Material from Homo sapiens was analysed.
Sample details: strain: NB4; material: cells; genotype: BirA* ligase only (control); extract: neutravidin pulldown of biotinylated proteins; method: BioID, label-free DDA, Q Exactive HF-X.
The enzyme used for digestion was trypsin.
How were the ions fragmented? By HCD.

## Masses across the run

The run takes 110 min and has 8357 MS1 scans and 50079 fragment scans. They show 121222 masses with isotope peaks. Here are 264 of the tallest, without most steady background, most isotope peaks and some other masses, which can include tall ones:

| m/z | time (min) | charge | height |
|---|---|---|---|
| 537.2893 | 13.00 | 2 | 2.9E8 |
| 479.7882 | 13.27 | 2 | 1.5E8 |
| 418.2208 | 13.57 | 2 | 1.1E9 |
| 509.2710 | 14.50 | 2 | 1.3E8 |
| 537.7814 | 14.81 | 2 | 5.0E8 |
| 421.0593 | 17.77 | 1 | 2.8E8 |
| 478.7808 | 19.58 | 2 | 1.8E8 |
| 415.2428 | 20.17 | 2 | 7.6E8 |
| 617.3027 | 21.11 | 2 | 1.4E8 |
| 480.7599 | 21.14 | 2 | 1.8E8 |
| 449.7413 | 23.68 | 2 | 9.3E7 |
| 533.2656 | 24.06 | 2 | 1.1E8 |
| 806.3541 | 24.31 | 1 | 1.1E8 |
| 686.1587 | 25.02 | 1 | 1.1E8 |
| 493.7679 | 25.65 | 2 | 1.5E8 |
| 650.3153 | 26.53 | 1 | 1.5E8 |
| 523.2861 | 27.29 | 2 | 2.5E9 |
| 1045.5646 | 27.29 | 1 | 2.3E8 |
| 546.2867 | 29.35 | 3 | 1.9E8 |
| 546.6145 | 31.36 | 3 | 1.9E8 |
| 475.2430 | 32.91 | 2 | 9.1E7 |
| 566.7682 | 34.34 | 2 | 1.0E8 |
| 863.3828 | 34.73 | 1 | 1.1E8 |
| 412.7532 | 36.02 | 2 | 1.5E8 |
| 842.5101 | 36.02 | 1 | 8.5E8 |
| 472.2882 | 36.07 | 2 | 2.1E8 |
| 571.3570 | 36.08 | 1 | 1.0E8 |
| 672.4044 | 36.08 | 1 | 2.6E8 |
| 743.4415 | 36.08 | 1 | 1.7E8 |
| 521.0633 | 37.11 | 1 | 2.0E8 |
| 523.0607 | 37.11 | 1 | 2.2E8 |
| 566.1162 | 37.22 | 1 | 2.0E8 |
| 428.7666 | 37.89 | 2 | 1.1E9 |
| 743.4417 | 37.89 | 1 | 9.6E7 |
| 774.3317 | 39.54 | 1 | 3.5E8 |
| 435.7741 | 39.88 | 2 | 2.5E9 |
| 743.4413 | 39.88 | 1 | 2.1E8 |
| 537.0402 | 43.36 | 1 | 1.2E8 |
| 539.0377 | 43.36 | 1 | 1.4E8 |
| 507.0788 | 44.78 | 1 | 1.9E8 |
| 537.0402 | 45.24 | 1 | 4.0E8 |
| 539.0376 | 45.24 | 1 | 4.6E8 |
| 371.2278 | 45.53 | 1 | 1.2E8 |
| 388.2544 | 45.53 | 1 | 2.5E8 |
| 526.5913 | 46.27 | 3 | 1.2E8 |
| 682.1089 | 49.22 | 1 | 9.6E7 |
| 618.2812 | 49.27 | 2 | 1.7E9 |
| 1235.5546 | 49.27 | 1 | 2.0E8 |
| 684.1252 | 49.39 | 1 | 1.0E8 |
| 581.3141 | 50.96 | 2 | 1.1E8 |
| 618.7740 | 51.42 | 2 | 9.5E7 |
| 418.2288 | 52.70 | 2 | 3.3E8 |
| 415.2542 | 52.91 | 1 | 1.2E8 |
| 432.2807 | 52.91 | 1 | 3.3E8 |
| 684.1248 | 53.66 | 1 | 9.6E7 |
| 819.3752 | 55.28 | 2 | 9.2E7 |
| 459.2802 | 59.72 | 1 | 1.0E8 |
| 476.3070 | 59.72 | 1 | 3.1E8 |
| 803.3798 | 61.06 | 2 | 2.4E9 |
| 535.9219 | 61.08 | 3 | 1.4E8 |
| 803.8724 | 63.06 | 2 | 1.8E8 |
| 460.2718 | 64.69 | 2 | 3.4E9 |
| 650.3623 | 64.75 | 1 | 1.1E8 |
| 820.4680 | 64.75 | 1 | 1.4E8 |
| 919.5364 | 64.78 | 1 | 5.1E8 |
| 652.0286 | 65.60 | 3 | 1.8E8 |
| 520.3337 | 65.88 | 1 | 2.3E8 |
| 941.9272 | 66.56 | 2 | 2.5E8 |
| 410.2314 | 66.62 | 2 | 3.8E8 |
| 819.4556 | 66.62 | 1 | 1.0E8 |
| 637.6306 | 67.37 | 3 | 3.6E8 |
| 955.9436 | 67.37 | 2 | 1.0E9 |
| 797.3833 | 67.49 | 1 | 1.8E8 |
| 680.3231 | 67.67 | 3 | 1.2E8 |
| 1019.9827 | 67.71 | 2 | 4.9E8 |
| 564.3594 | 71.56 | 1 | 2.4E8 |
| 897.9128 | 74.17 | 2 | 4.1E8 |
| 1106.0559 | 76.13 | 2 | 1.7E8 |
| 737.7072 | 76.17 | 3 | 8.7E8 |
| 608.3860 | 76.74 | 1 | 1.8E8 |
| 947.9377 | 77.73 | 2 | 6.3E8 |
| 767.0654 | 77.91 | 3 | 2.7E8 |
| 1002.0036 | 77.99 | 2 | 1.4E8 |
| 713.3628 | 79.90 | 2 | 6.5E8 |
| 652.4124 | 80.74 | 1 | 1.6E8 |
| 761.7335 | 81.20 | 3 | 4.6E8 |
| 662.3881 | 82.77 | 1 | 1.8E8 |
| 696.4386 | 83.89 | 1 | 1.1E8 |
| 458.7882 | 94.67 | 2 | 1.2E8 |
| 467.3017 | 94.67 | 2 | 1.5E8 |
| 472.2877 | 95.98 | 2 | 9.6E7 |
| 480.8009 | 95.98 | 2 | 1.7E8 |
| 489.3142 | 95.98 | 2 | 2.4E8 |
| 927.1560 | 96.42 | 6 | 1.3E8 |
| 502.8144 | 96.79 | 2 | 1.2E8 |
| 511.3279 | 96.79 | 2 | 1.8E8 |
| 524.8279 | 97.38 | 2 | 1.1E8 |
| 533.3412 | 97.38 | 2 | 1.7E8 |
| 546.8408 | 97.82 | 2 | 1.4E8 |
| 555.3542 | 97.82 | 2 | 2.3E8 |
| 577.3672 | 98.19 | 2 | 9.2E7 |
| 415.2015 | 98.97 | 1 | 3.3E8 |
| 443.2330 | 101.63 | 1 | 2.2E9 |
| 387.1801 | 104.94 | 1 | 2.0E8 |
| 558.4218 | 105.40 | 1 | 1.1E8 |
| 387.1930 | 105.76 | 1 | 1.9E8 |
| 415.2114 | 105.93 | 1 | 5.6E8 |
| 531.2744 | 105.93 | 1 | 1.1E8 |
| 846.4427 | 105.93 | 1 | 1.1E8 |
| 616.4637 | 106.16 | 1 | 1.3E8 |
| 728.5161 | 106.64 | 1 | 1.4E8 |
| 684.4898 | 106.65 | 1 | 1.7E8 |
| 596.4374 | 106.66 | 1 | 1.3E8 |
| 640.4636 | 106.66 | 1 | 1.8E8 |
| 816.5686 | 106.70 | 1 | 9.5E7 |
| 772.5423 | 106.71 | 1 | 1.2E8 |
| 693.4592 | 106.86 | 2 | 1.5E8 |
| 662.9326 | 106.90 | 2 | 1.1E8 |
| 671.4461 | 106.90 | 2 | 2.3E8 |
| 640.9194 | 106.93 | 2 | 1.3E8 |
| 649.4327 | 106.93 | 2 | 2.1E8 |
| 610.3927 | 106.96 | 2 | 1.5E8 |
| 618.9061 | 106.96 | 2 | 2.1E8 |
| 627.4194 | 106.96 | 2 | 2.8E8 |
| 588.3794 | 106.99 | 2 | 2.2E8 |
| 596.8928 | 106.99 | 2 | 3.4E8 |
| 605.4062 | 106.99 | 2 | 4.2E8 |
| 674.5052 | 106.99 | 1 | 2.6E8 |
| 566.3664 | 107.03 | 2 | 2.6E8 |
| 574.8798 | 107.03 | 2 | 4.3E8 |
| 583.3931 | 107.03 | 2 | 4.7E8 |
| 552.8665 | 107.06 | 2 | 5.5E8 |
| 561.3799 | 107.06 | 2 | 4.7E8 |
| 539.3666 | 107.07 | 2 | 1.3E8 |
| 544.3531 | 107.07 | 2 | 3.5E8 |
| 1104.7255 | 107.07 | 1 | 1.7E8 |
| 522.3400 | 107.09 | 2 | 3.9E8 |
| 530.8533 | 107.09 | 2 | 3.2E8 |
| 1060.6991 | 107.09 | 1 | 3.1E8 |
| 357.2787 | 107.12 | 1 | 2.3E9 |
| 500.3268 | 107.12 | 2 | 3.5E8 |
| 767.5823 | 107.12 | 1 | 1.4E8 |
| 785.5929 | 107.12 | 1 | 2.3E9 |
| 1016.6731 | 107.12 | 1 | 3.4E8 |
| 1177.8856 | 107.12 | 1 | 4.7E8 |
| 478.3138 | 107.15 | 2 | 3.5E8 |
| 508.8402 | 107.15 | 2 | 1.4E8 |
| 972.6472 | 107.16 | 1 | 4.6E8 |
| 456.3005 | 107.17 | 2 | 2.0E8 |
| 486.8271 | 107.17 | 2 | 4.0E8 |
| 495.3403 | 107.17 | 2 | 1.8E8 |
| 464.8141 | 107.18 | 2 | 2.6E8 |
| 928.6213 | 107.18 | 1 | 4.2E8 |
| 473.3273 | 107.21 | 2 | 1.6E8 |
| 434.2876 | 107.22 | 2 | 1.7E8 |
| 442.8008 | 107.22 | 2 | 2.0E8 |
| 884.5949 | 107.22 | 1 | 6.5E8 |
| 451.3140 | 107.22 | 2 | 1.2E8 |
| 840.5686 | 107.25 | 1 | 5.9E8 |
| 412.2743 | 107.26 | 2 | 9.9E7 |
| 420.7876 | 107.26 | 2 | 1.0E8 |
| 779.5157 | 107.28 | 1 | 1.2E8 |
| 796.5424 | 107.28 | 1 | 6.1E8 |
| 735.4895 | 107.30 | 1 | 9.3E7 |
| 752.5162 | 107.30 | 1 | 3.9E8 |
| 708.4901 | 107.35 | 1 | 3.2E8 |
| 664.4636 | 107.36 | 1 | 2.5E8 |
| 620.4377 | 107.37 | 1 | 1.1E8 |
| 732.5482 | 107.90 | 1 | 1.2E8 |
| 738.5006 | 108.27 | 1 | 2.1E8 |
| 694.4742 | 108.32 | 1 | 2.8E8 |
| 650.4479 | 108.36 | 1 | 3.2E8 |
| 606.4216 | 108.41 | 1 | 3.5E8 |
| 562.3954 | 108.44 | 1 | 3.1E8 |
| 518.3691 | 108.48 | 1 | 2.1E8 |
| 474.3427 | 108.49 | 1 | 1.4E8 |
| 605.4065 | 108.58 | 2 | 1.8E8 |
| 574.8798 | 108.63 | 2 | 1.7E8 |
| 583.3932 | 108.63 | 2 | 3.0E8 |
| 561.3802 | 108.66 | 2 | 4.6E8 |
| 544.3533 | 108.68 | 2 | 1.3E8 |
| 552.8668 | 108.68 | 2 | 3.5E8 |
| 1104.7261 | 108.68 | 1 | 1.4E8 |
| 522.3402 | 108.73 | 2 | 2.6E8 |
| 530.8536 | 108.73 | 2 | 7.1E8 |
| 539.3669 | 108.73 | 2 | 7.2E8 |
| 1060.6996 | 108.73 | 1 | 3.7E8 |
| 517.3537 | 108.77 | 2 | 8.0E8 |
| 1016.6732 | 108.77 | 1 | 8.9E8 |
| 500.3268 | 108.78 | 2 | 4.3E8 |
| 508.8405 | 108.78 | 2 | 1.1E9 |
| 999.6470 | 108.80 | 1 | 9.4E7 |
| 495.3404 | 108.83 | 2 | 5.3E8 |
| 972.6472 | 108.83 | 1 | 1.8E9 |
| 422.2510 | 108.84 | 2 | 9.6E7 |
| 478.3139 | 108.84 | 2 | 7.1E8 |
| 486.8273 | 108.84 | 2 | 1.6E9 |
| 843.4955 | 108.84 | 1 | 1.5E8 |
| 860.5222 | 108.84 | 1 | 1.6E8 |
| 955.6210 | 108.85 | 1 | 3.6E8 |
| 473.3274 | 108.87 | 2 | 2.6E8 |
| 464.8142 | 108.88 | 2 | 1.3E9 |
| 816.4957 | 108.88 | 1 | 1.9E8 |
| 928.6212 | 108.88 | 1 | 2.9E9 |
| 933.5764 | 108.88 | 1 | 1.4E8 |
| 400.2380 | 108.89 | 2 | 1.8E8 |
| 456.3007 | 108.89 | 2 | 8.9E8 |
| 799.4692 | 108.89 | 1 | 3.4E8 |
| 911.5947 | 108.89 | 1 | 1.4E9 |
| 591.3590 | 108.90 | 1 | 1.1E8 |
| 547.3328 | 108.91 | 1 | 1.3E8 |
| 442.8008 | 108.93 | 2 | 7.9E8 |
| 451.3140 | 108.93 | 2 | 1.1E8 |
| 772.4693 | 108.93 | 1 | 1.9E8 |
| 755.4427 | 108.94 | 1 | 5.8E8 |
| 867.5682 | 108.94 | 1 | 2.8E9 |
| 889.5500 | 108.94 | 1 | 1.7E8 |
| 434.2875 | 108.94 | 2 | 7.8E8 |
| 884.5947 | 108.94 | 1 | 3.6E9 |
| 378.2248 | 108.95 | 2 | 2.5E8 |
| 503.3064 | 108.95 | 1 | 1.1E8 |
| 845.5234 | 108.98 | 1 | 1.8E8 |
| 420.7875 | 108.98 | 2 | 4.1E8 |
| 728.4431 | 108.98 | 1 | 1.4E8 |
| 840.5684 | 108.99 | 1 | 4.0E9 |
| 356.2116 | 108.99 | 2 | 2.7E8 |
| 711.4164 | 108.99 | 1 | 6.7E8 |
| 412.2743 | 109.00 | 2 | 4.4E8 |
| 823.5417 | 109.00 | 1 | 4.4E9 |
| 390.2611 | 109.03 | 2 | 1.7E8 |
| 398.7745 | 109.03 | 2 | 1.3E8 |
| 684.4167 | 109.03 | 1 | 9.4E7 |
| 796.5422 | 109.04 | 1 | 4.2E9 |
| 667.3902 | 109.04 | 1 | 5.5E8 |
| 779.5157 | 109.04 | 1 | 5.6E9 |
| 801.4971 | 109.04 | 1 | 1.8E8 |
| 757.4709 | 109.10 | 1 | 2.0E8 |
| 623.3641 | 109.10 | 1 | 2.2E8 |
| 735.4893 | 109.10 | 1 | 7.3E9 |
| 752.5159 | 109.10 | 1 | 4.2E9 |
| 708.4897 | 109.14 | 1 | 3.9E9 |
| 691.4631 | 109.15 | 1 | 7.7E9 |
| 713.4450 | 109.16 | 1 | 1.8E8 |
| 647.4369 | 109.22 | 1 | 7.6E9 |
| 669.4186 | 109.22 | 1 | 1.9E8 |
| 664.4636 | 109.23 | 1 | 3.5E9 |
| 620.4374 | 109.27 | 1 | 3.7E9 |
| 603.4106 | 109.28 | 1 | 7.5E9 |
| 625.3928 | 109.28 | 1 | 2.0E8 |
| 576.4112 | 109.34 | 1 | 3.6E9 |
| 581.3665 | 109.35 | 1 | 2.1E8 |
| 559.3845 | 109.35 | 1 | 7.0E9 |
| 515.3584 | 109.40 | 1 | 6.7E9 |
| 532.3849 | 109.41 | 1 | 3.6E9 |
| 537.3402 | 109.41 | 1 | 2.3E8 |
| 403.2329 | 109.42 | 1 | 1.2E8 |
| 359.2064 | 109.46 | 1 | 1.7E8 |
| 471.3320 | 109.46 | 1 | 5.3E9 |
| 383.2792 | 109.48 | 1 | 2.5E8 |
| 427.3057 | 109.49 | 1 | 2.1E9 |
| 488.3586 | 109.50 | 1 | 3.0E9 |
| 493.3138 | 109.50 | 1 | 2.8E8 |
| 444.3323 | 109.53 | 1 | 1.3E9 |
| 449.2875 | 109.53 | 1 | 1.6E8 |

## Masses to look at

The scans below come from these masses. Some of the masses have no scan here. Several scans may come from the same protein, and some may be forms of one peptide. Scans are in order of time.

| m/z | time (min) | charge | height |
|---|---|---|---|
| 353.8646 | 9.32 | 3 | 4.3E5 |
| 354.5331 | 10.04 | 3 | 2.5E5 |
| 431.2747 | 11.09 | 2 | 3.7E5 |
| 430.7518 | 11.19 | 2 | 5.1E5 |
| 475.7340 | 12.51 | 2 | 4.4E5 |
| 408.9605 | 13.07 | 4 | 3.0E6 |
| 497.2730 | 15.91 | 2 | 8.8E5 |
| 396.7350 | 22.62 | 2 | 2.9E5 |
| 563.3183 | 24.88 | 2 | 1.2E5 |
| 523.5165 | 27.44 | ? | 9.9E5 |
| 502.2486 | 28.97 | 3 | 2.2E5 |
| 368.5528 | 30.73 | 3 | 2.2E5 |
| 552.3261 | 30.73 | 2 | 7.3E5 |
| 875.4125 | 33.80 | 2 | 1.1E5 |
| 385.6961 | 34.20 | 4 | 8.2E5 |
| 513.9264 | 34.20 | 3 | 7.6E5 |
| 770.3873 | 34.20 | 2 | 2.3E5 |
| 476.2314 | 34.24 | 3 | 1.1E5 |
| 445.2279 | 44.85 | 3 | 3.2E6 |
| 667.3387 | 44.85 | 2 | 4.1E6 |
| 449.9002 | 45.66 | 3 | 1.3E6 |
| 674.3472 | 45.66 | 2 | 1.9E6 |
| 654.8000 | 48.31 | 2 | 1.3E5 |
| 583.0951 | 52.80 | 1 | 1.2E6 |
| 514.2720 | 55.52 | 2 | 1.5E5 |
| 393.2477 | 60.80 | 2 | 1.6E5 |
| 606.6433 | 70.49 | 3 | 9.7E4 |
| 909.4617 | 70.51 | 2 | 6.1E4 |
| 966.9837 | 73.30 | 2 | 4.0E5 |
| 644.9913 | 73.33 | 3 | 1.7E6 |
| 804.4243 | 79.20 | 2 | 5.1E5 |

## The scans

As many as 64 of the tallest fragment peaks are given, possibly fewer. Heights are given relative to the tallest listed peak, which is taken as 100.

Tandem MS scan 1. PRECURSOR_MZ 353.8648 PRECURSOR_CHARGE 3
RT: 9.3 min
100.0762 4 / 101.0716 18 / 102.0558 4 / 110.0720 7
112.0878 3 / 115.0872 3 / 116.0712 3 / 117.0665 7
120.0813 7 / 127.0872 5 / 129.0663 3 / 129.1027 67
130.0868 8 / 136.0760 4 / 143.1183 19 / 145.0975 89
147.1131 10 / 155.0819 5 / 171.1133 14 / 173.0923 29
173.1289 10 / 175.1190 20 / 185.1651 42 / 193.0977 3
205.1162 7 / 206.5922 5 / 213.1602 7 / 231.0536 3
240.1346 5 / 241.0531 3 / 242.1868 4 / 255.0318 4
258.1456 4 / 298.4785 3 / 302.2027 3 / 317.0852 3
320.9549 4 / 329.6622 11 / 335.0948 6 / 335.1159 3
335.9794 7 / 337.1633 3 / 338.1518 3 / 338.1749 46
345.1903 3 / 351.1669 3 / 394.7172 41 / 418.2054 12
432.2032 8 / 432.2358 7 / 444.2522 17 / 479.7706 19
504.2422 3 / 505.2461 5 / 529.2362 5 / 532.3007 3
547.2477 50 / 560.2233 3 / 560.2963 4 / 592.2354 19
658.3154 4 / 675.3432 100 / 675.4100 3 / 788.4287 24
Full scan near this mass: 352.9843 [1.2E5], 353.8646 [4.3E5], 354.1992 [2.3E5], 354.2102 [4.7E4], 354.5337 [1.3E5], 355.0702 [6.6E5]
Assigned peaks: y1 175.12, y3 418.21, y4 547.25, y5 675.34, y5²⁺ 338.17, y6 788.43, y6²⁺ 394.72, y7²⁺ 444.25, y8²⁺ 479.77, b2 173.09, y4-H2O 529.24, y5-NH3 658.32, y5-NH3²⁺ 329.66, b2-H2O 155.08, a2 145.10, int. AV-CO 143.12, int. AV 171.11, int. VI-CO 185.17, int. VI 213.16, int. KE-H2O 240.13, int. IK 242.19, int. KE 258.15, imm. E 102.06, imm. R-NH3 112.09
Interpretation: TAVIKENER 99%
From: STE20-like serine/threonine-protein kinase (SLK, Q9H2G2)

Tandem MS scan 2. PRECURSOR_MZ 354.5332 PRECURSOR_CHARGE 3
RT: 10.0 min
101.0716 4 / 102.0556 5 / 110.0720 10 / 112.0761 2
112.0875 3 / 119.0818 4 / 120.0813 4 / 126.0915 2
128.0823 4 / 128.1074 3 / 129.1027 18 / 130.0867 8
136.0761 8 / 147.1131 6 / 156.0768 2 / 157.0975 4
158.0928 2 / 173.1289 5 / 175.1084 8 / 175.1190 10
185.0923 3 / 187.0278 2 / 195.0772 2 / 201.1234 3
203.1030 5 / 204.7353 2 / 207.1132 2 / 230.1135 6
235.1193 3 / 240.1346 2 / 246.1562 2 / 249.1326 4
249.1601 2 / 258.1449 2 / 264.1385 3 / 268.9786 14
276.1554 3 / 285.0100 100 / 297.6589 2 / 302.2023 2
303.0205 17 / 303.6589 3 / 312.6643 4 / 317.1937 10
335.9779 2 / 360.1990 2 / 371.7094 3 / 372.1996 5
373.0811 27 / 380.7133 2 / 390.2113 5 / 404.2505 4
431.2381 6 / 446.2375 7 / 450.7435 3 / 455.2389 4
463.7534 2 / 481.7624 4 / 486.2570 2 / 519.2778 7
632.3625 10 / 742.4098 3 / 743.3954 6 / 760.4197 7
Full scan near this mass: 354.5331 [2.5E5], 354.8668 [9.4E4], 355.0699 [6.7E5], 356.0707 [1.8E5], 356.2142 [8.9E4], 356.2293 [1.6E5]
Assigned peaks: y1 147.11, y2 276.16, y3 404.25, y4 519.28, y5 632.36, y6 760.42, y6²⁺ 380.71, y7²⁺ 431.24, y8²⁺ 481.76, b2 201.12, y1-H2O 129.10, y1-NH3 130.09, y2-H2O 258.14, y6-H2O 742.41, y6-NH3 743.40, y6-H2O²⁺ 371.71, y6-NH3²⁺ 372.20, a2 173.13, imm. Q 101.07, imm. E 102.06
Interpretation: VTTQIDKEK 99%
From: STE20-like serine/threonine-protein kinase (SLK, Q9H2G2)

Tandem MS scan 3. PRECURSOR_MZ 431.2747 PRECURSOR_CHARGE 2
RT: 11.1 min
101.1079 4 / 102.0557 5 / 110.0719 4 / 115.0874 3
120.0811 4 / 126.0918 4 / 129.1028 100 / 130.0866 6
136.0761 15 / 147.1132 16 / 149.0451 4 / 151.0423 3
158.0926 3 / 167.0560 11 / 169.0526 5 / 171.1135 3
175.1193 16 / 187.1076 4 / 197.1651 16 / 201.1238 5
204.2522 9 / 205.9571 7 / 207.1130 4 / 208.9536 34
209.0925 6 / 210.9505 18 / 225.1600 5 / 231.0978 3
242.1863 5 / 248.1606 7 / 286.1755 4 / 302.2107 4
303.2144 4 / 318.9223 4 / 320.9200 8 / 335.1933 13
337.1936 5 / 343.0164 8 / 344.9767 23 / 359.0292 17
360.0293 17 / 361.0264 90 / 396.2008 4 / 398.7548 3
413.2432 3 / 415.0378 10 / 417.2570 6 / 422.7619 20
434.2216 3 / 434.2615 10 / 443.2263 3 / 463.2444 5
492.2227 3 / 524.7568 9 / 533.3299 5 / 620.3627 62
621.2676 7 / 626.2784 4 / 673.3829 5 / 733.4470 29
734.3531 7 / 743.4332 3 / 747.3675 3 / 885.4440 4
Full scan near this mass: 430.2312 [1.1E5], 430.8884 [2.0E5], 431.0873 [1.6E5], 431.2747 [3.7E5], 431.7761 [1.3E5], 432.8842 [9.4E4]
Assigned peaks: y1 147.11, y2 248.16, y3 335.19, y4 434.26, y5 533.33, y6 620.36, y7 733.45, b2 242.19, y1-H2O 129.10, y1-NH3 130.09, b2-NH3 225.16, a1 101.11, precursor-NH3²⁺ 422.76, int. SVV 286.18
Interpretation: KISVVSTK 99%
From: a variant or close relative of Apoptotic chromatin condensation inducer in the nucleus (ACIN1, Q9UKV3)

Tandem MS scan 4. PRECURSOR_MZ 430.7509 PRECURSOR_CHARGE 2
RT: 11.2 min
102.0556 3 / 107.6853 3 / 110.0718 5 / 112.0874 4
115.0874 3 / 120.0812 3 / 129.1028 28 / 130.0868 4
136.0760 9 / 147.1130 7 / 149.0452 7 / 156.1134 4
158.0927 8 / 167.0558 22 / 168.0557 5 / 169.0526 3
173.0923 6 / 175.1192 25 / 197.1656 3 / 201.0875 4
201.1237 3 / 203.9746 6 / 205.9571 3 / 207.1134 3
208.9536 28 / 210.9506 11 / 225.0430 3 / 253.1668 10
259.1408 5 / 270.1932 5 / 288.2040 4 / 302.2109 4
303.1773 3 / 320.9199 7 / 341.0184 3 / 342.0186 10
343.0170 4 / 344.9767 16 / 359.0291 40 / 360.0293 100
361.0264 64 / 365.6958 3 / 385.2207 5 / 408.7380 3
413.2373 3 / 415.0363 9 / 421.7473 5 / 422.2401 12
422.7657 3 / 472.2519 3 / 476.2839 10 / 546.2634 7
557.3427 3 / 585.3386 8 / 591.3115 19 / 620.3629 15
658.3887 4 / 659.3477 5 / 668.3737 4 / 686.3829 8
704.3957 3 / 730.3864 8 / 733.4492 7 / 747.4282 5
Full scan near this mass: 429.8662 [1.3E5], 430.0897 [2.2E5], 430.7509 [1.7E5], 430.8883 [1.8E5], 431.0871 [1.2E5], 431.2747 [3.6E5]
Assigned peaks: y1 175.12, y4 476.28, y5 591.31, b2 270.19, b3 385.22, b4 472.25, b5 585.34, b6 686.38, y1-NH3 158.09, y2-NH3 259.14, y6-NH3 730.39, y6-NH3²⁺ 365.70, b2-NH3 253.17, b6-H2O 668.37, a5 557.34, a6 658.39, precursor-H2O²⁺ 421.75, precursor-NH3²⁺ 422.24, imm. R-NH3 112.09
Interpretation: LRDSITR 80%

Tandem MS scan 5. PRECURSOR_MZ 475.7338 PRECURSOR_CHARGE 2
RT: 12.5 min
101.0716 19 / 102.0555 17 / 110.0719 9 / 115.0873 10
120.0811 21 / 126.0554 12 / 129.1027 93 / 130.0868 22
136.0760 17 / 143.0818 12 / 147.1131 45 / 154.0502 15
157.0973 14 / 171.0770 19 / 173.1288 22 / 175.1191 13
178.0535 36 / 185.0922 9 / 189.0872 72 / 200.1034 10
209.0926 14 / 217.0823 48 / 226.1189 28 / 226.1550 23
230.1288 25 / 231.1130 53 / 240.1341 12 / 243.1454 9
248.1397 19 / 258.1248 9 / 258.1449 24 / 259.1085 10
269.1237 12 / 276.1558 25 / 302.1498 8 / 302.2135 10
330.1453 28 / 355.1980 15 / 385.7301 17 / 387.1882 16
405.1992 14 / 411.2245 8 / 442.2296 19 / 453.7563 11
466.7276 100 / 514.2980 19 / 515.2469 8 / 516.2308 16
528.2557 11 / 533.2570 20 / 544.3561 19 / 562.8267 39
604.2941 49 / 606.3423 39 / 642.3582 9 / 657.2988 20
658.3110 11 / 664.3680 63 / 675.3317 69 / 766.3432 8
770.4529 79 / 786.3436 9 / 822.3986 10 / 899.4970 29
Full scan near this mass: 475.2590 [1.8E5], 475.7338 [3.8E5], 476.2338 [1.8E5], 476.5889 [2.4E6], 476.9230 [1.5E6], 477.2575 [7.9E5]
Assigned peaks: y1 147.11, y2 276.16, y3 405.20, y4 533.26, y5 604.29, y6 675.33, y7 822.40, y1-H2O 129.10, y1-NH3 130.09, y2-H2O 258.14, y3-H2O 387.19, y4-H2O 515.25, y4-NH3 516.23, y6-NH3 658.31, b2-H2O 258.12, b2-NH3 259.11, b3-NH3 330.15, b5-H2O 528.26, b6-H2O 657.30, b7-H2O 786.34, a1 101.07, a2 248.14, precursor-H2O²⁺ 466.73, imm. E 102.06, imm. F 120.08
Interpretation: QFAAQEEK 99%
From: STE20-like serine/threonine-protein kinase (SLK, Q9H2G2)

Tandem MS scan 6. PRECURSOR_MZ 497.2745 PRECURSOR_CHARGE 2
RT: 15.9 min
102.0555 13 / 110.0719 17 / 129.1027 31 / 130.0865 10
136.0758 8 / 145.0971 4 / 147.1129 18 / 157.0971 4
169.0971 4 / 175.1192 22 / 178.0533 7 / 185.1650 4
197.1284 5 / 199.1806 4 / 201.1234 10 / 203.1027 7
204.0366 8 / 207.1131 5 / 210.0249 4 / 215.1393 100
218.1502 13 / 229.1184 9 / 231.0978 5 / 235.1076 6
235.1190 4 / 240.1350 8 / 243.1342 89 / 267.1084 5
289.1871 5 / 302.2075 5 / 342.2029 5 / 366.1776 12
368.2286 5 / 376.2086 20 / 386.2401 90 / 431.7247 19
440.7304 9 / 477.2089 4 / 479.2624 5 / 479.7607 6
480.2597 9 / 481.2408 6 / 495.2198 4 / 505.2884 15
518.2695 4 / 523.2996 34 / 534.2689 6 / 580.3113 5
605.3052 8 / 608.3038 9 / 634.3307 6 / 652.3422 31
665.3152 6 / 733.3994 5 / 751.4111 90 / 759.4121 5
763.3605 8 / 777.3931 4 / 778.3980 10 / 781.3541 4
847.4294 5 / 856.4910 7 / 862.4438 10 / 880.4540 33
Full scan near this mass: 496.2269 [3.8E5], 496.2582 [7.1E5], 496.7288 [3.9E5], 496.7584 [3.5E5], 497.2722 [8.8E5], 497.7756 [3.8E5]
Assigned peaks: y1 147.11, y2 218.15, y3 289.19, y4 386.24, y5 523.30, y6 652.34, y7 751.41, y7²⁺ 376.21, y8 880.45, y8²⁺ 440.73, b2 243.13, b3 342.20, b5 608.30, b8 847.43, y1-H2O 129.10, y1-NH3 130.09, y2-NH3 201.12, y4-H2O 368.23, y6-H2O 634.33, y7-H2O 733.40, y8-H2O 862.44, y8-H2O²⁺ 431.72, a2 215.14, a5 580.31, int. PA 169.10, int. EV 229.12, int. HP 235.12, int. PAA 240.14, int. EH 267.11, int. VEH 366.18, int. EVEH 495.22, imm. E 102.06, imm. H 110.07
Interpretation: LEVEHPAAK 99%
From: T-complex protein 1 subunit alpha (TCP1, P17987)

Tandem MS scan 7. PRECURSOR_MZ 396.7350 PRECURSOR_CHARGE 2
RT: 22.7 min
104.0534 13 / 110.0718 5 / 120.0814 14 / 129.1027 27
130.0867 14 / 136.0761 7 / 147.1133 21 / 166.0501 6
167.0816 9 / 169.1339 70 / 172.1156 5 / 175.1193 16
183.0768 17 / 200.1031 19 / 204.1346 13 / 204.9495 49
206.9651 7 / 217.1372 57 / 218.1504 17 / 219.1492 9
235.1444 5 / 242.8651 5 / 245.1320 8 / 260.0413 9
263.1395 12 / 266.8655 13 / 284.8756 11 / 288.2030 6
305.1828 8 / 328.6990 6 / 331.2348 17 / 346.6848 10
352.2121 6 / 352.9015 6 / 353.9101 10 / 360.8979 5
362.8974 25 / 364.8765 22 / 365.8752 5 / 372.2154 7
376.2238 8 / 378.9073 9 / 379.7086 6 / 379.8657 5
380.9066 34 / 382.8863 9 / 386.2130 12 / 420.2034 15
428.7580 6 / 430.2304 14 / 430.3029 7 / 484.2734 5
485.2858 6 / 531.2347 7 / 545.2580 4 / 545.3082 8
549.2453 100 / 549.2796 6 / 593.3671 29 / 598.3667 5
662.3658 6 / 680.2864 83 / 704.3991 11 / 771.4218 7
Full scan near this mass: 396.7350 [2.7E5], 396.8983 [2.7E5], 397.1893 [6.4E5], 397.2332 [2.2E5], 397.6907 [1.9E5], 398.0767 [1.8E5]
Assigned peaks: y1 147.11, y2 218.15, y3 331.23, y4 430.30, y5 593.37, b2 200.10, y1-H2O 129.10, y1-NH3 130.09, y6-NH3 704.40, b2-NH3 183.08, imm. Y 136.08
Interpretation: AQYVLAK 99%
From: THUMP domain-containing protein 1 (THUMPD1, Q9NXG2)

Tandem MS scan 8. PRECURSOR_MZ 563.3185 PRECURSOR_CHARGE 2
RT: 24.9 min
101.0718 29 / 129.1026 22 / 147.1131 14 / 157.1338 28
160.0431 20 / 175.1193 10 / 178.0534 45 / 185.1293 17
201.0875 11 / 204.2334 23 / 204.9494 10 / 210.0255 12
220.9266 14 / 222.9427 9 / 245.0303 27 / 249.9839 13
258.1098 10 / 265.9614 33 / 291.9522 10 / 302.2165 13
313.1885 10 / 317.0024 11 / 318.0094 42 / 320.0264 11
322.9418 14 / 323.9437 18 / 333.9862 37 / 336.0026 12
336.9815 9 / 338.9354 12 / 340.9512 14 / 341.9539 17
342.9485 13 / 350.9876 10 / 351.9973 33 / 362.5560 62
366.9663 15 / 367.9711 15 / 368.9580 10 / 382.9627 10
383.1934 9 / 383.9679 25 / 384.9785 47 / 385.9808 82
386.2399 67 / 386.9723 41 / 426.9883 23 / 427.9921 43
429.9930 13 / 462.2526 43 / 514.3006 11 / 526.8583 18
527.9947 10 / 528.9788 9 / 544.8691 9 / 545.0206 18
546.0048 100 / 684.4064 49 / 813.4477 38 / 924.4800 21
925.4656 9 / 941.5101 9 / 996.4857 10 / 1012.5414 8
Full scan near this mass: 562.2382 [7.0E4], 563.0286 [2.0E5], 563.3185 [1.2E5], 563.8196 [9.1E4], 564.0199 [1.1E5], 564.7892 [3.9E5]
Assigned peaks: y1 147.11, y4 386.24, y5 514.30, y7 684.41, y8 813.45, y9 941.51, y10 1012.54, b2 185.13, b3 313.19, y1-H2O 129.10, y9-NH3 924.48, y9-H2O²⁺ 462.25, a2 157.13, imm. Q 101.07
Interpretation: LAQEGLQPAAK 99%
From: Nesprin-3 (SYNE3, Q6ZMZ3)

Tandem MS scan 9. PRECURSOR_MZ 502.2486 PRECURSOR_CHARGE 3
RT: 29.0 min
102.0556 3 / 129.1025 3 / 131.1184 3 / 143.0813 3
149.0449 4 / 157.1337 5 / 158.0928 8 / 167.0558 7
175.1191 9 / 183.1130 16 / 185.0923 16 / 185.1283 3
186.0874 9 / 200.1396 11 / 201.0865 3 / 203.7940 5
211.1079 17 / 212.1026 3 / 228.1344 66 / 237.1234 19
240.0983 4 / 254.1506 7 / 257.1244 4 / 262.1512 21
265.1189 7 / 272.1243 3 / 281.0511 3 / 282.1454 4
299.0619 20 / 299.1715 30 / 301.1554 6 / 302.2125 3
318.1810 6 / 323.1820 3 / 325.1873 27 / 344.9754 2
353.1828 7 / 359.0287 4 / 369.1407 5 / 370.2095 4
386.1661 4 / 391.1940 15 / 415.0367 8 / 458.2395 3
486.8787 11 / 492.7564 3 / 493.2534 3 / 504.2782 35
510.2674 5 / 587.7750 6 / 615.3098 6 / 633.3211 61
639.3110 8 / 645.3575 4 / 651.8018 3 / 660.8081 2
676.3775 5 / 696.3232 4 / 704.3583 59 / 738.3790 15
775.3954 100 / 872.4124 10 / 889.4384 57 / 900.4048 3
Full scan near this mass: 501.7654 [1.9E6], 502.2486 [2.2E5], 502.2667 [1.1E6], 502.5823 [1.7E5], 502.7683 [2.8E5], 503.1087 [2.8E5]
Assigned peaks: y1 175.12, y5 676.38, y10²⁺ 660.81, y11²⁺ 696.32, b2 185.13, y1-NH3 158.09, y9-NH3²⁺ 587.78, y10-H2O²⁺ 651.80, a2 157.13, imm. E 102.06
Interpretation: LAEQEEEPEKFR 90%
From: TBC1 domain family member 8 (TBC1D8, O95759)
Likely also present: INAAEIESR, 2+, precursor 501.76. Ions: b2 228.13, y2 262.15, b3 299.17, b4 370.21, y3 391.19, y4 504.28, y5 633.32, y6 704.36, y7 775.40, y8 889.44

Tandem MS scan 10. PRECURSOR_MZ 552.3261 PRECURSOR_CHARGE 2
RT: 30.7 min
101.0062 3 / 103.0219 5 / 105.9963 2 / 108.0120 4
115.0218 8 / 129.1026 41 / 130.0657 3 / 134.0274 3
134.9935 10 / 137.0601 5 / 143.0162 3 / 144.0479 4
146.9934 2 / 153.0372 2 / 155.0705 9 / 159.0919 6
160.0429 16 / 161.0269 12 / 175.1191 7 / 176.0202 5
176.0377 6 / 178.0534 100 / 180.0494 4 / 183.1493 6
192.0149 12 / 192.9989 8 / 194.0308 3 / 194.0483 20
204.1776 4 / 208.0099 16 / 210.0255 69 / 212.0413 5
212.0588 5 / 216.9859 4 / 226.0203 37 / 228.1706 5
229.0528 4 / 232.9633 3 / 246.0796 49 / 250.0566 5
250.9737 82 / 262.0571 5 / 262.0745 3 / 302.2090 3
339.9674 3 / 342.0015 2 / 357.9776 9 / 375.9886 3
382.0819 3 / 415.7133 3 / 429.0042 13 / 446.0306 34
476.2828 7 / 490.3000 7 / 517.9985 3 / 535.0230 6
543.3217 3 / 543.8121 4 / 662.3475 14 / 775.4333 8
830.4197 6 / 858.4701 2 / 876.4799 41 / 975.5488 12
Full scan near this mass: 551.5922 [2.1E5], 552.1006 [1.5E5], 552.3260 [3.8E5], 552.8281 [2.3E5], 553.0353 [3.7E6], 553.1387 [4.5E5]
Assigned peaks: y1 175.12, y4 490.30, y6 662.35, y7 775.43, y8 876.48, y9 975.55, b2 228.17, y8-H2O 858.47, precursor-H2O²⁺ 543.32, precursor-NH3²⁺ 543.81
Interpretation: KVTLGDTLTR 90%
From: Apoptotic chromatin condensation inducer in the nucleus (ACIN1, Q9UKV3)

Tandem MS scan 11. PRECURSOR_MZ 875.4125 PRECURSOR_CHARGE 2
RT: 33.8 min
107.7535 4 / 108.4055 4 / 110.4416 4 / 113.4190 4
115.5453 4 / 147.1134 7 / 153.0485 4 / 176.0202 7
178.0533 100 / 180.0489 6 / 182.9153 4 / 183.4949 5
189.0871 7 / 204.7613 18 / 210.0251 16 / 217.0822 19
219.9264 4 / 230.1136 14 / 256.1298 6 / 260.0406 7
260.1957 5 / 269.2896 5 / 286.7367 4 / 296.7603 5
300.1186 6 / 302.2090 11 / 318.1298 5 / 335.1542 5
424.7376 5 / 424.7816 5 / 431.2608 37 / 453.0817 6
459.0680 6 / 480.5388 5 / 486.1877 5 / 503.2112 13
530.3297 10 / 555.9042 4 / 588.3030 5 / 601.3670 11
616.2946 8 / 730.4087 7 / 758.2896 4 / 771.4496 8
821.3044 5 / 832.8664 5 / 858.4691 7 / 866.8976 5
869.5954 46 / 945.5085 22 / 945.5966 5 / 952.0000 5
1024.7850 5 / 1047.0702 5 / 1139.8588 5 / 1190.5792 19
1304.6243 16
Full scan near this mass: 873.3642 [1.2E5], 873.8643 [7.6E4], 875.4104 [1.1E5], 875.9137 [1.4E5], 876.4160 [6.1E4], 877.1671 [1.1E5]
Assigned peaks: y1 147.11, y2 260.20, y4 431.26, y5 530.33, y6 601.37, y7 730.41, y8 858.47, y9 945.51, y12 1190.58, y13 1304.62, b2 217.08, b3 318.13, b3-H2O 300.12, a2 189.09, precursor-NH3²⁺ 866.90
Interpretation: SETQNGGMSQEAVGNIK 99%
From: ATP-dependent RNA helicase DDX18 (DDX18, Q9NVP1)

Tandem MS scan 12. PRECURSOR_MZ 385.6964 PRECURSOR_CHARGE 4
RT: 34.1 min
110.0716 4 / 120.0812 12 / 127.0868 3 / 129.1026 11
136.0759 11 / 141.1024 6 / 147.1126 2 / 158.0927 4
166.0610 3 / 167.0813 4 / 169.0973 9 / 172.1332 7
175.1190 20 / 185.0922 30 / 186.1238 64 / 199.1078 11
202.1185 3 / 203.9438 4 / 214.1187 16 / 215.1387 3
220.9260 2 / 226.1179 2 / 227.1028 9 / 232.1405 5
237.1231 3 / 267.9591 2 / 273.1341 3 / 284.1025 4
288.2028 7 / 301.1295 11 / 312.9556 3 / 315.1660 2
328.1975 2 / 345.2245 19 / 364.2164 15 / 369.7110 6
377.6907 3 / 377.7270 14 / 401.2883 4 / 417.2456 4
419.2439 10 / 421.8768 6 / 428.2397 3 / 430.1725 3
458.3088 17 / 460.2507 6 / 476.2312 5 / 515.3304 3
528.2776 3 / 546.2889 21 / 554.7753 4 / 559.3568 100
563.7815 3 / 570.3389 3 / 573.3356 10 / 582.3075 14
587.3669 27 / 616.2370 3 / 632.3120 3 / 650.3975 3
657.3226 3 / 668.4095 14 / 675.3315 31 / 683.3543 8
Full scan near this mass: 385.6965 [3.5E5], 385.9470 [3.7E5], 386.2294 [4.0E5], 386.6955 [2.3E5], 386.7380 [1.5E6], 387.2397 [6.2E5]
Assigned peaks: y1 175.12, y2 288.20, y3 419.24, y4 582.31, y5 683.35, y9²⁺ 563.78, y10²⁺ 632.31, y10³⁺ 421.88, y11³⁺ 476.23, y1-NH3 158.09, y9-H2O²⁺ 554.78, imm. H 110.07, imm. Y 136.08
Interpretation: LYHEADKTYMLR 99%
From: TIP41-like protein (TIPRL, O75663)

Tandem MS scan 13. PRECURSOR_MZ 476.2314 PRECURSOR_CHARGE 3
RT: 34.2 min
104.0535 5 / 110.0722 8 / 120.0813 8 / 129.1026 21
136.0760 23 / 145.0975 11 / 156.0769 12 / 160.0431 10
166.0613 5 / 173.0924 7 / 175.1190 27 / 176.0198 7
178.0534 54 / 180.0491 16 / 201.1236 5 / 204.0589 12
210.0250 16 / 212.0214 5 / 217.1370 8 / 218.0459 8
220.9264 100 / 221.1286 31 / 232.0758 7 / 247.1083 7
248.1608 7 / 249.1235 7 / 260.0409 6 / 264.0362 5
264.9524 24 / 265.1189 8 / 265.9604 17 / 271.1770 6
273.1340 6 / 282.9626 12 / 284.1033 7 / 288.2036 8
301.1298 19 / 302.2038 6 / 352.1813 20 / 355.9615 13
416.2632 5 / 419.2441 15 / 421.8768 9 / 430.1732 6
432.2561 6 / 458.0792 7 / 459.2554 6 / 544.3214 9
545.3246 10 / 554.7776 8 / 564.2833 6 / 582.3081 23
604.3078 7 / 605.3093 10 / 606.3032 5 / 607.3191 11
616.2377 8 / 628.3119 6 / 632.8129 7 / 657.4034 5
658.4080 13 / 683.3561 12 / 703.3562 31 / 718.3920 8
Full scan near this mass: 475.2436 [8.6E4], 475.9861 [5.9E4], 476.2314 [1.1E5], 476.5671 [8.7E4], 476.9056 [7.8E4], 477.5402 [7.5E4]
Relative to scan 12, the neutral mass is about 113.08 Da lighter. The two peak together, so the shorter may have broken off the longer in the ion source. The peaks in common include scan 12's y1, y2, y3, y4, y5 and y10³⁺.
Assigned peaks: y1 175.12, y2 288.20, y3 419.24, y4 582.31, y5 683.36, y10³⁺ 421.88, b2 301.13, b3 430.17, b5 616.24, y2-NH3 271.18, y9-H2O²⁺ 554.78, a2 273.13, imm. M 104.05, imm. H 110.07, imm. Y 136.08
Interpretation: YHEADKTYMLR 99%
From: TIP41-like protein (TIPRL, O75663)

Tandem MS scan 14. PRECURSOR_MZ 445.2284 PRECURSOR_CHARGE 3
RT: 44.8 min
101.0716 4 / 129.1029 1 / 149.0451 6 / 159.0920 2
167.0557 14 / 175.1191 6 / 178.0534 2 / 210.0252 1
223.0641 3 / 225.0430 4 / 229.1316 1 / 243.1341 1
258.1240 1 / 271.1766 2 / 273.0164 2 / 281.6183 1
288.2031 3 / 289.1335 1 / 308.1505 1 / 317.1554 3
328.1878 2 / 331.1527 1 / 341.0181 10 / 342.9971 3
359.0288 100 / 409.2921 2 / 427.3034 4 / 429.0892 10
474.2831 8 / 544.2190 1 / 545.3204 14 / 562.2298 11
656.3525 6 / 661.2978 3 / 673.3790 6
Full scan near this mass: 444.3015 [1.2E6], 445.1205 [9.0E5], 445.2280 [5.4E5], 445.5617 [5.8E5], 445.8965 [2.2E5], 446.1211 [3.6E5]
Assigned peaks: y1 175.12, y2 288.20, y3 474.28, y4 545.32, y5 673.38, b2 289.13, b5 562.23, b5²⁺ 281.62, b6 661.30, b6²⁺ 331.15, y2-NH3 271.18, y3-NH3²⁺ 229.13, y5-NH3 656.35, b5-H2O 544.22, imm. Q 101.07, imm. W 159.09
Interpretation: C[+57.0215]KGTDVQAWIR 99%
From: Lysozyme C (LYZ, P00698, Gallus gallus), a common contaminant

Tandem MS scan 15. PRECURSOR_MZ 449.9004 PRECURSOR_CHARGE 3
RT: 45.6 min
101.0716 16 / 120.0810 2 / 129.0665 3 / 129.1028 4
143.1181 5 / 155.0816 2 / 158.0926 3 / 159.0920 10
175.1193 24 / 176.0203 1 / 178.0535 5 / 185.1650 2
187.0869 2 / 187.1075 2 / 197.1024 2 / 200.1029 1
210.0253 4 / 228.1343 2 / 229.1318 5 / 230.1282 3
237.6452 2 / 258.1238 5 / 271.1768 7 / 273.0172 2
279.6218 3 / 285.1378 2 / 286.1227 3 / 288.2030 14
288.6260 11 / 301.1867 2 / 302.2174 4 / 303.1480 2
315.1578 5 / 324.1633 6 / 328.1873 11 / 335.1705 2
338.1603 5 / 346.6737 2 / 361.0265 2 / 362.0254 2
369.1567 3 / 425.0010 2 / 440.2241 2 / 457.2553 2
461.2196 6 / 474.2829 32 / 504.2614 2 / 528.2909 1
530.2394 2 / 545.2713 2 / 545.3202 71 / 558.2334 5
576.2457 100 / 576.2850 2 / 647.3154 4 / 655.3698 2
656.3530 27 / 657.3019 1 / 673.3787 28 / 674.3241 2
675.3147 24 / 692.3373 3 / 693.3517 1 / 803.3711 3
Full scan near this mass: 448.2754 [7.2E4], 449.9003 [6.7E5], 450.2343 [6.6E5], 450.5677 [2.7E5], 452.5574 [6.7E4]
Against scan 14, the neutral mass is about 14.02 Da heavier. Shared peaks include scan 14's y1, y2, y3, y4 and y5. Moved by the same mass, divided by the ion's charge: scan 14's b2 to 303.15, b5 to 576.25, b5²⁺ to 288.63, b6 to 675.31, b6²⁺ to 338.16.
Assigned peaks: y1 175.12, y2 288.20, y3 474.28, y3²⁺ 237.65, y4 545.32, y5 673.38, b2 303.15, b4 461.22, b5 576.25, b5²⁺ 288.63, b6 675.31, b6²⁺ 338.16, b7 803.37, y1-NH3 158.09, y2-NH3 271.18, y3-NH3 457.26, y3-NH3²⁺ 229.13, y4-NH3 528.29, y5-NH3 656.35, b2-H2O 285.14, b2-NH3 286.12, b5-H2O 558.23, b5-H2O²⁺ 279.62, b6-H2O 657.30, a6 647.32, int. QA 200.10, int. VQ 228.13, int. AW-CO 230.13, int. AW 258.12, int. K[+14.0157]GT 301.19, imm. Q 101.07, imm. W 159.09
Interpretation: C[+57.0215]K[+14.0157]GTDVQAWIR 90%
From: Lysozyme C (LYZ, P00698, Gallus gallus), a common contaminant

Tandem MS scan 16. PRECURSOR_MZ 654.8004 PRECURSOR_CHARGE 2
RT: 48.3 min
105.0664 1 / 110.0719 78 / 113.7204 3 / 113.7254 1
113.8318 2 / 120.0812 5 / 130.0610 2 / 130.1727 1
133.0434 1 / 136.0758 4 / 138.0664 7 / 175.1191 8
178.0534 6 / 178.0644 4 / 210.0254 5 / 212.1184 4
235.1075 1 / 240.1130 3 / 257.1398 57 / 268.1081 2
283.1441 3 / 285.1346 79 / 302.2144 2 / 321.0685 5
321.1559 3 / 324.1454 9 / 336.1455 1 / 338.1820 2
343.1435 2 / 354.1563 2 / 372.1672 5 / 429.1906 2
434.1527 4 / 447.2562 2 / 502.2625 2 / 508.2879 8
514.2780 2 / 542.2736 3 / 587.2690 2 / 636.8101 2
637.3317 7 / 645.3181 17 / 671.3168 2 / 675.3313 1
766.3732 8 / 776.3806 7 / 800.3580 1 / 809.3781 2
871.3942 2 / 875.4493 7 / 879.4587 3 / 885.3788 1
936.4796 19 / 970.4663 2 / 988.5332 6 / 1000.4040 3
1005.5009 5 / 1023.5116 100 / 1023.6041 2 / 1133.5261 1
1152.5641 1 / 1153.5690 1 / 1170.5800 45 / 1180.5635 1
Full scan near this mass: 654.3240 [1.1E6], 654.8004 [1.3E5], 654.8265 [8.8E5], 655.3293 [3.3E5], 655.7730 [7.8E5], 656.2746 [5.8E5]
Assigned peaks: y1 175.12, y5 675.33, y6 776.38, y7 875.45, y8 988.53, b2 321.07, b3 434.15, a1 133.04
Interpretation: C[+57.0215]C[+57.0215]LVTEEIER 90%
From: TBC1 domain family member 8 (TBC1D8, O95759)

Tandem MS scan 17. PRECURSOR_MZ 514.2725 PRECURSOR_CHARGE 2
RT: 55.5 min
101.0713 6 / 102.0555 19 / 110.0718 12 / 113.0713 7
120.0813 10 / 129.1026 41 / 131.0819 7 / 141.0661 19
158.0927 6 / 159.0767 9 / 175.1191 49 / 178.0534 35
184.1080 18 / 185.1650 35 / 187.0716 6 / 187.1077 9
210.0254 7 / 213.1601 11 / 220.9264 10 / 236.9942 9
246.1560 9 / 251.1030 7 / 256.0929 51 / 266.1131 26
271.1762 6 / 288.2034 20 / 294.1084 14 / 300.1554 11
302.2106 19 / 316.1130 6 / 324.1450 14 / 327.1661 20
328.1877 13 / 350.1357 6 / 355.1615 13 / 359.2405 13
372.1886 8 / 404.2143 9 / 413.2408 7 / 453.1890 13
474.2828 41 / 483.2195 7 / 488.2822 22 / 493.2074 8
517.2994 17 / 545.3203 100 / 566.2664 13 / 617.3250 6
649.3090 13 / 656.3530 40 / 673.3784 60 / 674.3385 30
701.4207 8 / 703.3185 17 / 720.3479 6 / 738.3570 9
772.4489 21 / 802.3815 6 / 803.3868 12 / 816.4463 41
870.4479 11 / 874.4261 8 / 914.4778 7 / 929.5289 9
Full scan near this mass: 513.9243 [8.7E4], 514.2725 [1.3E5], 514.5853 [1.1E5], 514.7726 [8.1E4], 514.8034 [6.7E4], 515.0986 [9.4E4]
Assigned peaks: y1 175.12, y2 288.20, y3 474.28, y4 545.32, y5 673.38, y6 772.45, b2 141.07, b3 256.09, b4 355.16, b5 483.22, y1-NH3 158.09, y2-NH3 271.18, y5-NH3 656.35, y7-NH3 870.45, a2 113.07, a4 327.17, imm. Q 101.07
Interpretation: GT[-18.0106]DVQAWIR 45%; GTD[-18.0106]VQAWIR 40%
From: Lysozyme C (LYZ, P00698, Gallus gallus), a common contaminant

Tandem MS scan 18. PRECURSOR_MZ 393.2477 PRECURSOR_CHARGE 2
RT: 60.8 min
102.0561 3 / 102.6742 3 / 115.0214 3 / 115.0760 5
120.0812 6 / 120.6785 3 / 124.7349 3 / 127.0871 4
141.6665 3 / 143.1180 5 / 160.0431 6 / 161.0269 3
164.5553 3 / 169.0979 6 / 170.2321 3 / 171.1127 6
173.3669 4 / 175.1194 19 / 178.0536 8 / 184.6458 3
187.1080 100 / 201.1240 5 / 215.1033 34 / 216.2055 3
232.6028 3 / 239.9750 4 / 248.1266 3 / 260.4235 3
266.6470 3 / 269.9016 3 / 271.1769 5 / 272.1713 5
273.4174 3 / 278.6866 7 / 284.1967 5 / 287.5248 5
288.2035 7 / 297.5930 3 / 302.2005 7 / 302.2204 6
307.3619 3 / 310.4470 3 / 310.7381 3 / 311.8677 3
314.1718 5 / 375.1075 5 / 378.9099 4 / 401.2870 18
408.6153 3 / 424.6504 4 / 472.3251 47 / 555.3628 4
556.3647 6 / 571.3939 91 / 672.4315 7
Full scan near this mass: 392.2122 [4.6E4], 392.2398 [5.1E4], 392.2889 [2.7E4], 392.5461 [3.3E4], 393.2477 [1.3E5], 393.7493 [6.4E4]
Assigned peaks: y1 175.12, y2 288.20, y3 401.29, y4 472.33, y5 571.39, b2 215.10, b3 314.17, y2-NH3 271.18, a2 187.11, int. VA-CO 143.12, int. VA 171.11, int. VAL 284.20
Interpretation: DVVALIR 98%
From: Hexokinase-2 (HK2, P52789) (or a close relative)

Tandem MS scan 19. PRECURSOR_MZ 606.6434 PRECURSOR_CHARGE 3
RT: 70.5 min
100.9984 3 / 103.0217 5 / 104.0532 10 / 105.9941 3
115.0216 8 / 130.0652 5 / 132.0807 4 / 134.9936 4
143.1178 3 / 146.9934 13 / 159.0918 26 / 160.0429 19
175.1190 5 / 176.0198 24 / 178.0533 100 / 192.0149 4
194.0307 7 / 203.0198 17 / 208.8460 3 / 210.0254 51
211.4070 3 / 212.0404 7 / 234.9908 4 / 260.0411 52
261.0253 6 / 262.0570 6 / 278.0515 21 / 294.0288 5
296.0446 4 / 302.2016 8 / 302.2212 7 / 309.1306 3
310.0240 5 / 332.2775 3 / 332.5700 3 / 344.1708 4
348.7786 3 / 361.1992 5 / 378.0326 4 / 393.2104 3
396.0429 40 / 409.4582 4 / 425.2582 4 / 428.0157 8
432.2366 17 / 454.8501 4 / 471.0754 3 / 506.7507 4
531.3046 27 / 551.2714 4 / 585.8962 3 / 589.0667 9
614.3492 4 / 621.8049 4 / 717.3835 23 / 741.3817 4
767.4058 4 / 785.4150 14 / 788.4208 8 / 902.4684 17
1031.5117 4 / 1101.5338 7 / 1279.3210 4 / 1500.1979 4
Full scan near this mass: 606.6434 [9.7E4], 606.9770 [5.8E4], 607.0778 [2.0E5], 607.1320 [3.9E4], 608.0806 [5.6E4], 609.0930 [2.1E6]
Assigned peaks: y1 175.12, y2 361.20, y3 432.24, y4 531.30, y5 717.38, y6 788.42, y7 902.47, b6 614.35, b8 785.42, b8²⁺ 393.21, b11 1101.53, b11²⁺ 551.27, y2-NH3 344.17, b8-H2O 767.41, b10-H2O²⁺ 506.75, imm. M 104.05, imm. W 159.09
Interpretation: K[+14.0157]IVSDGNGMNAWVAWR 85%
From: Lysozyme C (LYZ, P00698, Gallus gallus), a common contaminant

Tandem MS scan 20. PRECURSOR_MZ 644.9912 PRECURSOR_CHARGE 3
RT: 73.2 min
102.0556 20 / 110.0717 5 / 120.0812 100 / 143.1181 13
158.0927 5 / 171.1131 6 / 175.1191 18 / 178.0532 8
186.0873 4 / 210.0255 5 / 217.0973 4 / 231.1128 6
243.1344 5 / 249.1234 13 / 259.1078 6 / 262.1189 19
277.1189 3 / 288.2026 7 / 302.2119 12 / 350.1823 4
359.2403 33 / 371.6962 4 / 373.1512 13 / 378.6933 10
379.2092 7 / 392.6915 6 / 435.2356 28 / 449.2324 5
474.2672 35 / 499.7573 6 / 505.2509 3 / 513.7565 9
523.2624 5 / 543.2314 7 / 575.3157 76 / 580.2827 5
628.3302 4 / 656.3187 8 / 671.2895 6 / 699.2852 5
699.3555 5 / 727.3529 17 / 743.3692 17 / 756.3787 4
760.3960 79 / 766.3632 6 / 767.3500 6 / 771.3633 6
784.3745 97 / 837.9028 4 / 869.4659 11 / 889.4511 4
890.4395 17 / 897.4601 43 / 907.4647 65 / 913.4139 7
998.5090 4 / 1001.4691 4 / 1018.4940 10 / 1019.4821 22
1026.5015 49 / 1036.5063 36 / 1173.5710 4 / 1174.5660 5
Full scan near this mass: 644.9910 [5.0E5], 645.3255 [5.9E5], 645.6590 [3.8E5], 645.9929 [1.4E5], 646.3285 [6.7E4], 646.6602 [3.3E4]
Assigned peaks: y1 175.12, y2 288.20, y3 359.24, y4 474.27, y5 575.32, y7 760.40, y8 907.46, y9 1036.51, b3 379.21, b5 523.26, b6 580.28, b7 727.35, b8 784.37, b8²⁺ 392.69, b9 897.46, b9²⁺ 449.23, b10 1026.50, b10²⁺ 513.76, b11 1173.57, y1-NH3 158.09, y7-NH3 743.37, y7-H2O²⁺ 371.70, y8-H2O 889.45, y8-NH3 890.44, y9-H2O 1018.49, y9-NH3 1019.48, y16-NH3²⁺ 837.90, b5-H2O 505.25, b8-H2O 766.36, b8-NH3 767.35, a7 699.36, a8 756.38, a9 869.47, a10 998.51, int. GI-CO 143.12, int. GI 171.11, int. NA 186.09, int. IE 243.13, int. EF-CO 249.12, int. EF-H2O 259.11, int. FN 262.12, int. EF 277.12, imm. E 102.06, imm. H 110.07, imm. F 120.08, b11 13C 1174.57
Interpretation: IQHGSGFGIEFNATDALR 99%
From: TIP41-like protein (TIPRL, O75663)

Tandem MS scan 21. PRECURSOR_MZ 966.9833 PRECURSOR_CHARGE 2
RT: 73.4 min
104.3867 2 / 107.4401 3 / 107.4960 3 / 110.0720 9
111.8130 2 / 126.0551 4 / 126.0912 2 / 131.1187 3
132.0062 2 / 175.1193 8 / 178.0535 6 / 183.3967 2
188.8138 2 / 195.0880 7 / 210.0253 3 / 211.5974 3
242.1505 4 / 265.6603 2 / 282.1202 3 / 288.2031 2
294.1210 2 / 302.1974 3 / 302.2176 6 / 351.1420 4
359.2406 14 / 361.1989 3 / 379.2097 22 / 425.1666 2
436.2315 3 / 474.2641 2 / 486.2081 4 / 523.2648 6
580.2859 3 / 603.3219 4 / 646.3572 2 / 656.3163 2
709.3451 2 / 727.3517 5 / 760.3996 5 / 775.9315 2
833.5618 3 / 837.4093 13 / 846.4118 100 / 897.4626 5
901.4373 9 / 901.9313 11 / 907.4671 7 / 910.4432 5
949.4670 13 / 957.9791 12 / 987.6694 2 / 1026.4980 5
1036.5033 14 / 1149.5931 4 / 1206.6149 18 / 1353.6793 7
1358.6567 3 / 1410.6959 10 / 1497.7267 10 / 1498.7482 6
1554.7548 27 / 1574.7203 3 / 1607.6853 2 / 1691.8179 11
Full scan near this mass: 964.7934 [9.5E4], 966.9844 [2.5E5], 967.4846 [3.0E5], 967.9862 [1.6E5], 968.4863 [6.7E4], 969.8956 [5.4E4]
The same neutral mass as scan 20, in a different charge state and at about the same time. The peaks in common include scan 20's b10, y1, y2, y3, y4, y7, y8 and y9.
Assigned peaks: y1 175.12, y2 288.20, y3 359.24, y4 474.26, y6 646.36, y7 760.40, y8 907.47, y9 1036.50, y10 1149.59, y11 1206.61, y12 1353.68, y13 1410.70, y14 1497.73, y15 1554.75, y16 1691.82, y16²⁺ 846.41, y17²⁺ 910.44, b2 242.15, b3 379.21, b4 436.23, b5 523.26, b6 580.29, b7 727.35, b9 897.46, b10 1026.50, b13 1358.66, b15 1574.72, y16-H2O²⁺ 837.41, y17-H2O²⁺ 901.44, y17-NH3²⁺ 901.93, b3-H2O 361.20, b7-H2O 709.35, precursor-H2O²⁺ 957.98, int. HG 195.09, int. HGS 282.12, imm. H 110.07
Interpretation: IQHGSGFGIEFNATDALR 99%
From: TIP41-like protein (TIPRL, O75663)

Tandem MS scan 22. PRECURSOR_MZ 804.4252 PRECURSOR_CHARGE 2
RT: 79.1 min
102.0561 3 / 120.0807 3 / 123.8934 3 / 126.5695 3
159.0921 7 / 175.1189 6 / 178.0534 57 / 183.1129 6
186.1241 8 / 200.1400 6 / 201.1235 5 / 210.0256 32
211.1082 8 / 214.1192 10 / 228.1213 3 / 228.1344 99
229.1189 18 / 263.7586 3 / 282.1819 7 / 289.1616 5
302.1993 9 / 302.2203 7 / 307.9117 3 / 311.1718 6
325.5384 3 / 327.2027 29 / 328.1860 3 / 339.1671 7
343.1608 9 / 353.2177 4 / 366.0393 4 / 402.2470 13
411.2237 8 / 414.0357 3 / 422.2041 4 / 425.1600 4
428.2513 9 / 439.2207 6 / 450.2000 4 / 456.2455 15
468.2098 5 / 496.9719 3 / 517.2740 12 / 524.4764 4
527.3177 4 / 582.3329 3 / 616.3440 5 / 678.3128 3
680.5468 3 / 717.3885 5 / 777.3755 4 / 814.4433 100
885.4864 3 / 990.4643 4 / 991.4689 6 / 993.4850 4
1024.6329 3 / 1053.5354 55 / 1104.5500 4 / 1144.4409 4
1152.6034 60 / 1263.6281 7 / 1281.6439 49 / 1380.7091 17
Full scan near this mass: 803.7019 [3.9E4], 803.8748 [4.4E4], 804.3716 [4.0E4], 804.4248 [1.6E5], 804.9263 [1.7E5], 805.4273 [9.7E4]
Assigned peaks: y1 175.12, y2 289.16, y3 402.25, y4 517.27, y5 616.34, y6 717.39, y7 814.44, y8 885.49, y10 1053.54, y11 1152.60, y12 1281.64, y13 1380.71, b2 228.13, b3 327.20, b4 456.25, y12-H2O 1263.63, b2-NH3 211.11, b4-NH3 439.22, b8-NH3 777.38, a2 200.14, a4 428.25, int. TV-H2O 183.11, int. NV-CO 186.12, int. TV 201.12, int. NV 214.12, int. VE 229.12, int. VEV 328.19, int. VD[-18.0106]AA 339.17, int. NVE 343.16, imm. E 102.06
Interpretation: LNVEVD[-18.0106]AAPTVDLNR 90%

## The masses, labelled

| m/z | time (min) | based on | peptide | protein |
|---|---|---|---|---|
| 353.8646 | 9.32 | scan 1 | TAVIKENER | SLK |
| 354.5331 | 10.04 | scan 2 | VTTQIDKEK | SLK |
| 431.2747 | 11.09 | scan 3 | KISVVSTK | a variant or close relative of ACIN1 |
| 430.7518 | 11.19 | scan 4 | LRDSITR (uncertain) | - |
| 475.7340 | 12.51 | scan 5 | QFAAQEEK | SLK |
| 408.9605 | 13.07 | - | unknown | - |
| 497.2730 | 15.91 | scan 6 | LEVEHPAAK | TCP1 |
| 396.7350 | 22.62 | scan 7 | AQYVLAK | THUMPD1 |
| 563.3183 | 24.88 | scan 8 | LAQEGLQPAAK | SYNE3 |
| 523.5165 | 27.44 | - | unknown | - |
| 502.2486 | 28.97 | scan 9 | LAEQEEEPEKFR | TBC1D8 |
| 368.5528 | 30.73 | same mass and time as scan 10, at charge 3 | KVTLGDTLTR | ACIN1 |
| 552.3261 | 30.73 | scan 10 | KVTLGDTLTR | ACIN1 |
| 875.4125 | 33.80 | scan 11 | SETQNGGMSQEAVGNIK | DDX18 |
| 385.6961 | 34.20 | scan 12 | LYHEADKTYMLR | TIPRL |
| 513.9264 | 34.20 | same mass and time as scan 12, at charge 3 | LYHEADKTYMLR | TIPRL |
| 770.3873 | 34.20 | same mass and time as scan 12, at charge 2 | LYHEADKTYMLR | TIPRL |
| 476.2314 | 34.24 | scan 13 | YHEADKTYMLR | TIPRL |
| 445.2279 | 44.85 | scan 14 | C[+57.0215]KGTDVQAWIR | LYZ of Gallus gallus, a contaminant |
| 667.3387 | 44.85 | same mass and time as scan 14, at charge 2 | C[+57.0215]KGTDVQAWIR | LYZ of Gallus gallus, a contaminant |
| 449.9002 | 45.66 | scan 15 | C[+57.0215]K[+14.0157]GTDVQAWIR | LYZ of Gallus gallus, a contaminant |
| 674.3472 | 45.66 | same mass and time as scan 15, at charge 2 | C[+57.0215]K[+14.0157]GTDVQAWIR | LYZ of Gallus gallus, a contaminant |
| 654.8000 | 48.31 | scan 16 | C[+57.0215]C[+57.0215]LVTEEIER | TBC1D8 |
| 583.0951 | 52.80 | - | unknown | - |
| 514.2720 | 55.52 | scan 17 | GT[-18.0106]DVQAWIR (site uncertain) | LYZ of Gallus gallus, a contaminant |
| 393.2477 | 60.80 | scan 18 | DVVALIR | HK2 (or a close relative) |
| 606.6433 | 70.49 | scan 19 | K[+14.0157]IVSDGNGMNAWVAWR | LYZ of Gallus gallus, a contaminant |
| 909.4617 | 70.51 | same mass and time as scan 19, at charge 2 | K[+14.0157]IVSDGNGMNAWVAWR | LYZ of Gallus gallus, a contaminant |
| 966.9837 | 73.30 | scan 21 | IQHGSGFGIEFNATDALR | TIPRL |
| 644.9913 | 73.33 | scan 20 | IQHGSGFGIEFNATDALR | TIPRL |
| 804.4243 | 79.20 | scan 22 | LNVEVD[-18.0106]AAPTVDLNR | - |

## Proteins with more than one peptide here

- Scans 1, 2 and 5: 3 peptides of STE20-like serine/threonine-protein kinase (SLK, Q9H2G2). These scans cover residues 416-424, 675-683 and 1107-1114 of its 1235 residues.
- Scans 3 and 10: 2 peptides of Apoptotic chromatin condensation inducer in the nucleus (ACIN1, Q9UKV3) or of its close relatives.
- Scans 9 and 16: 2 peptides of TBC1 domain family member 8 (TBC1D8, O95759). These scans cover residues 130-141 and 543-552 of its 1140 residues.
- Scans 12, 13, 20 and 21: 3 peptides of TIP41-like protein (TIPRL, O75663). These scans cover residues 57-74 and 201-212 of its 272 residues.
- Scans 14, 15, 17 and 19: 3 peptides of Lysozyme C (LYZ, P00698, Gallus gallus), a common contaminant. These scans cover residues 115-130 and 133-143 of its 147 residues.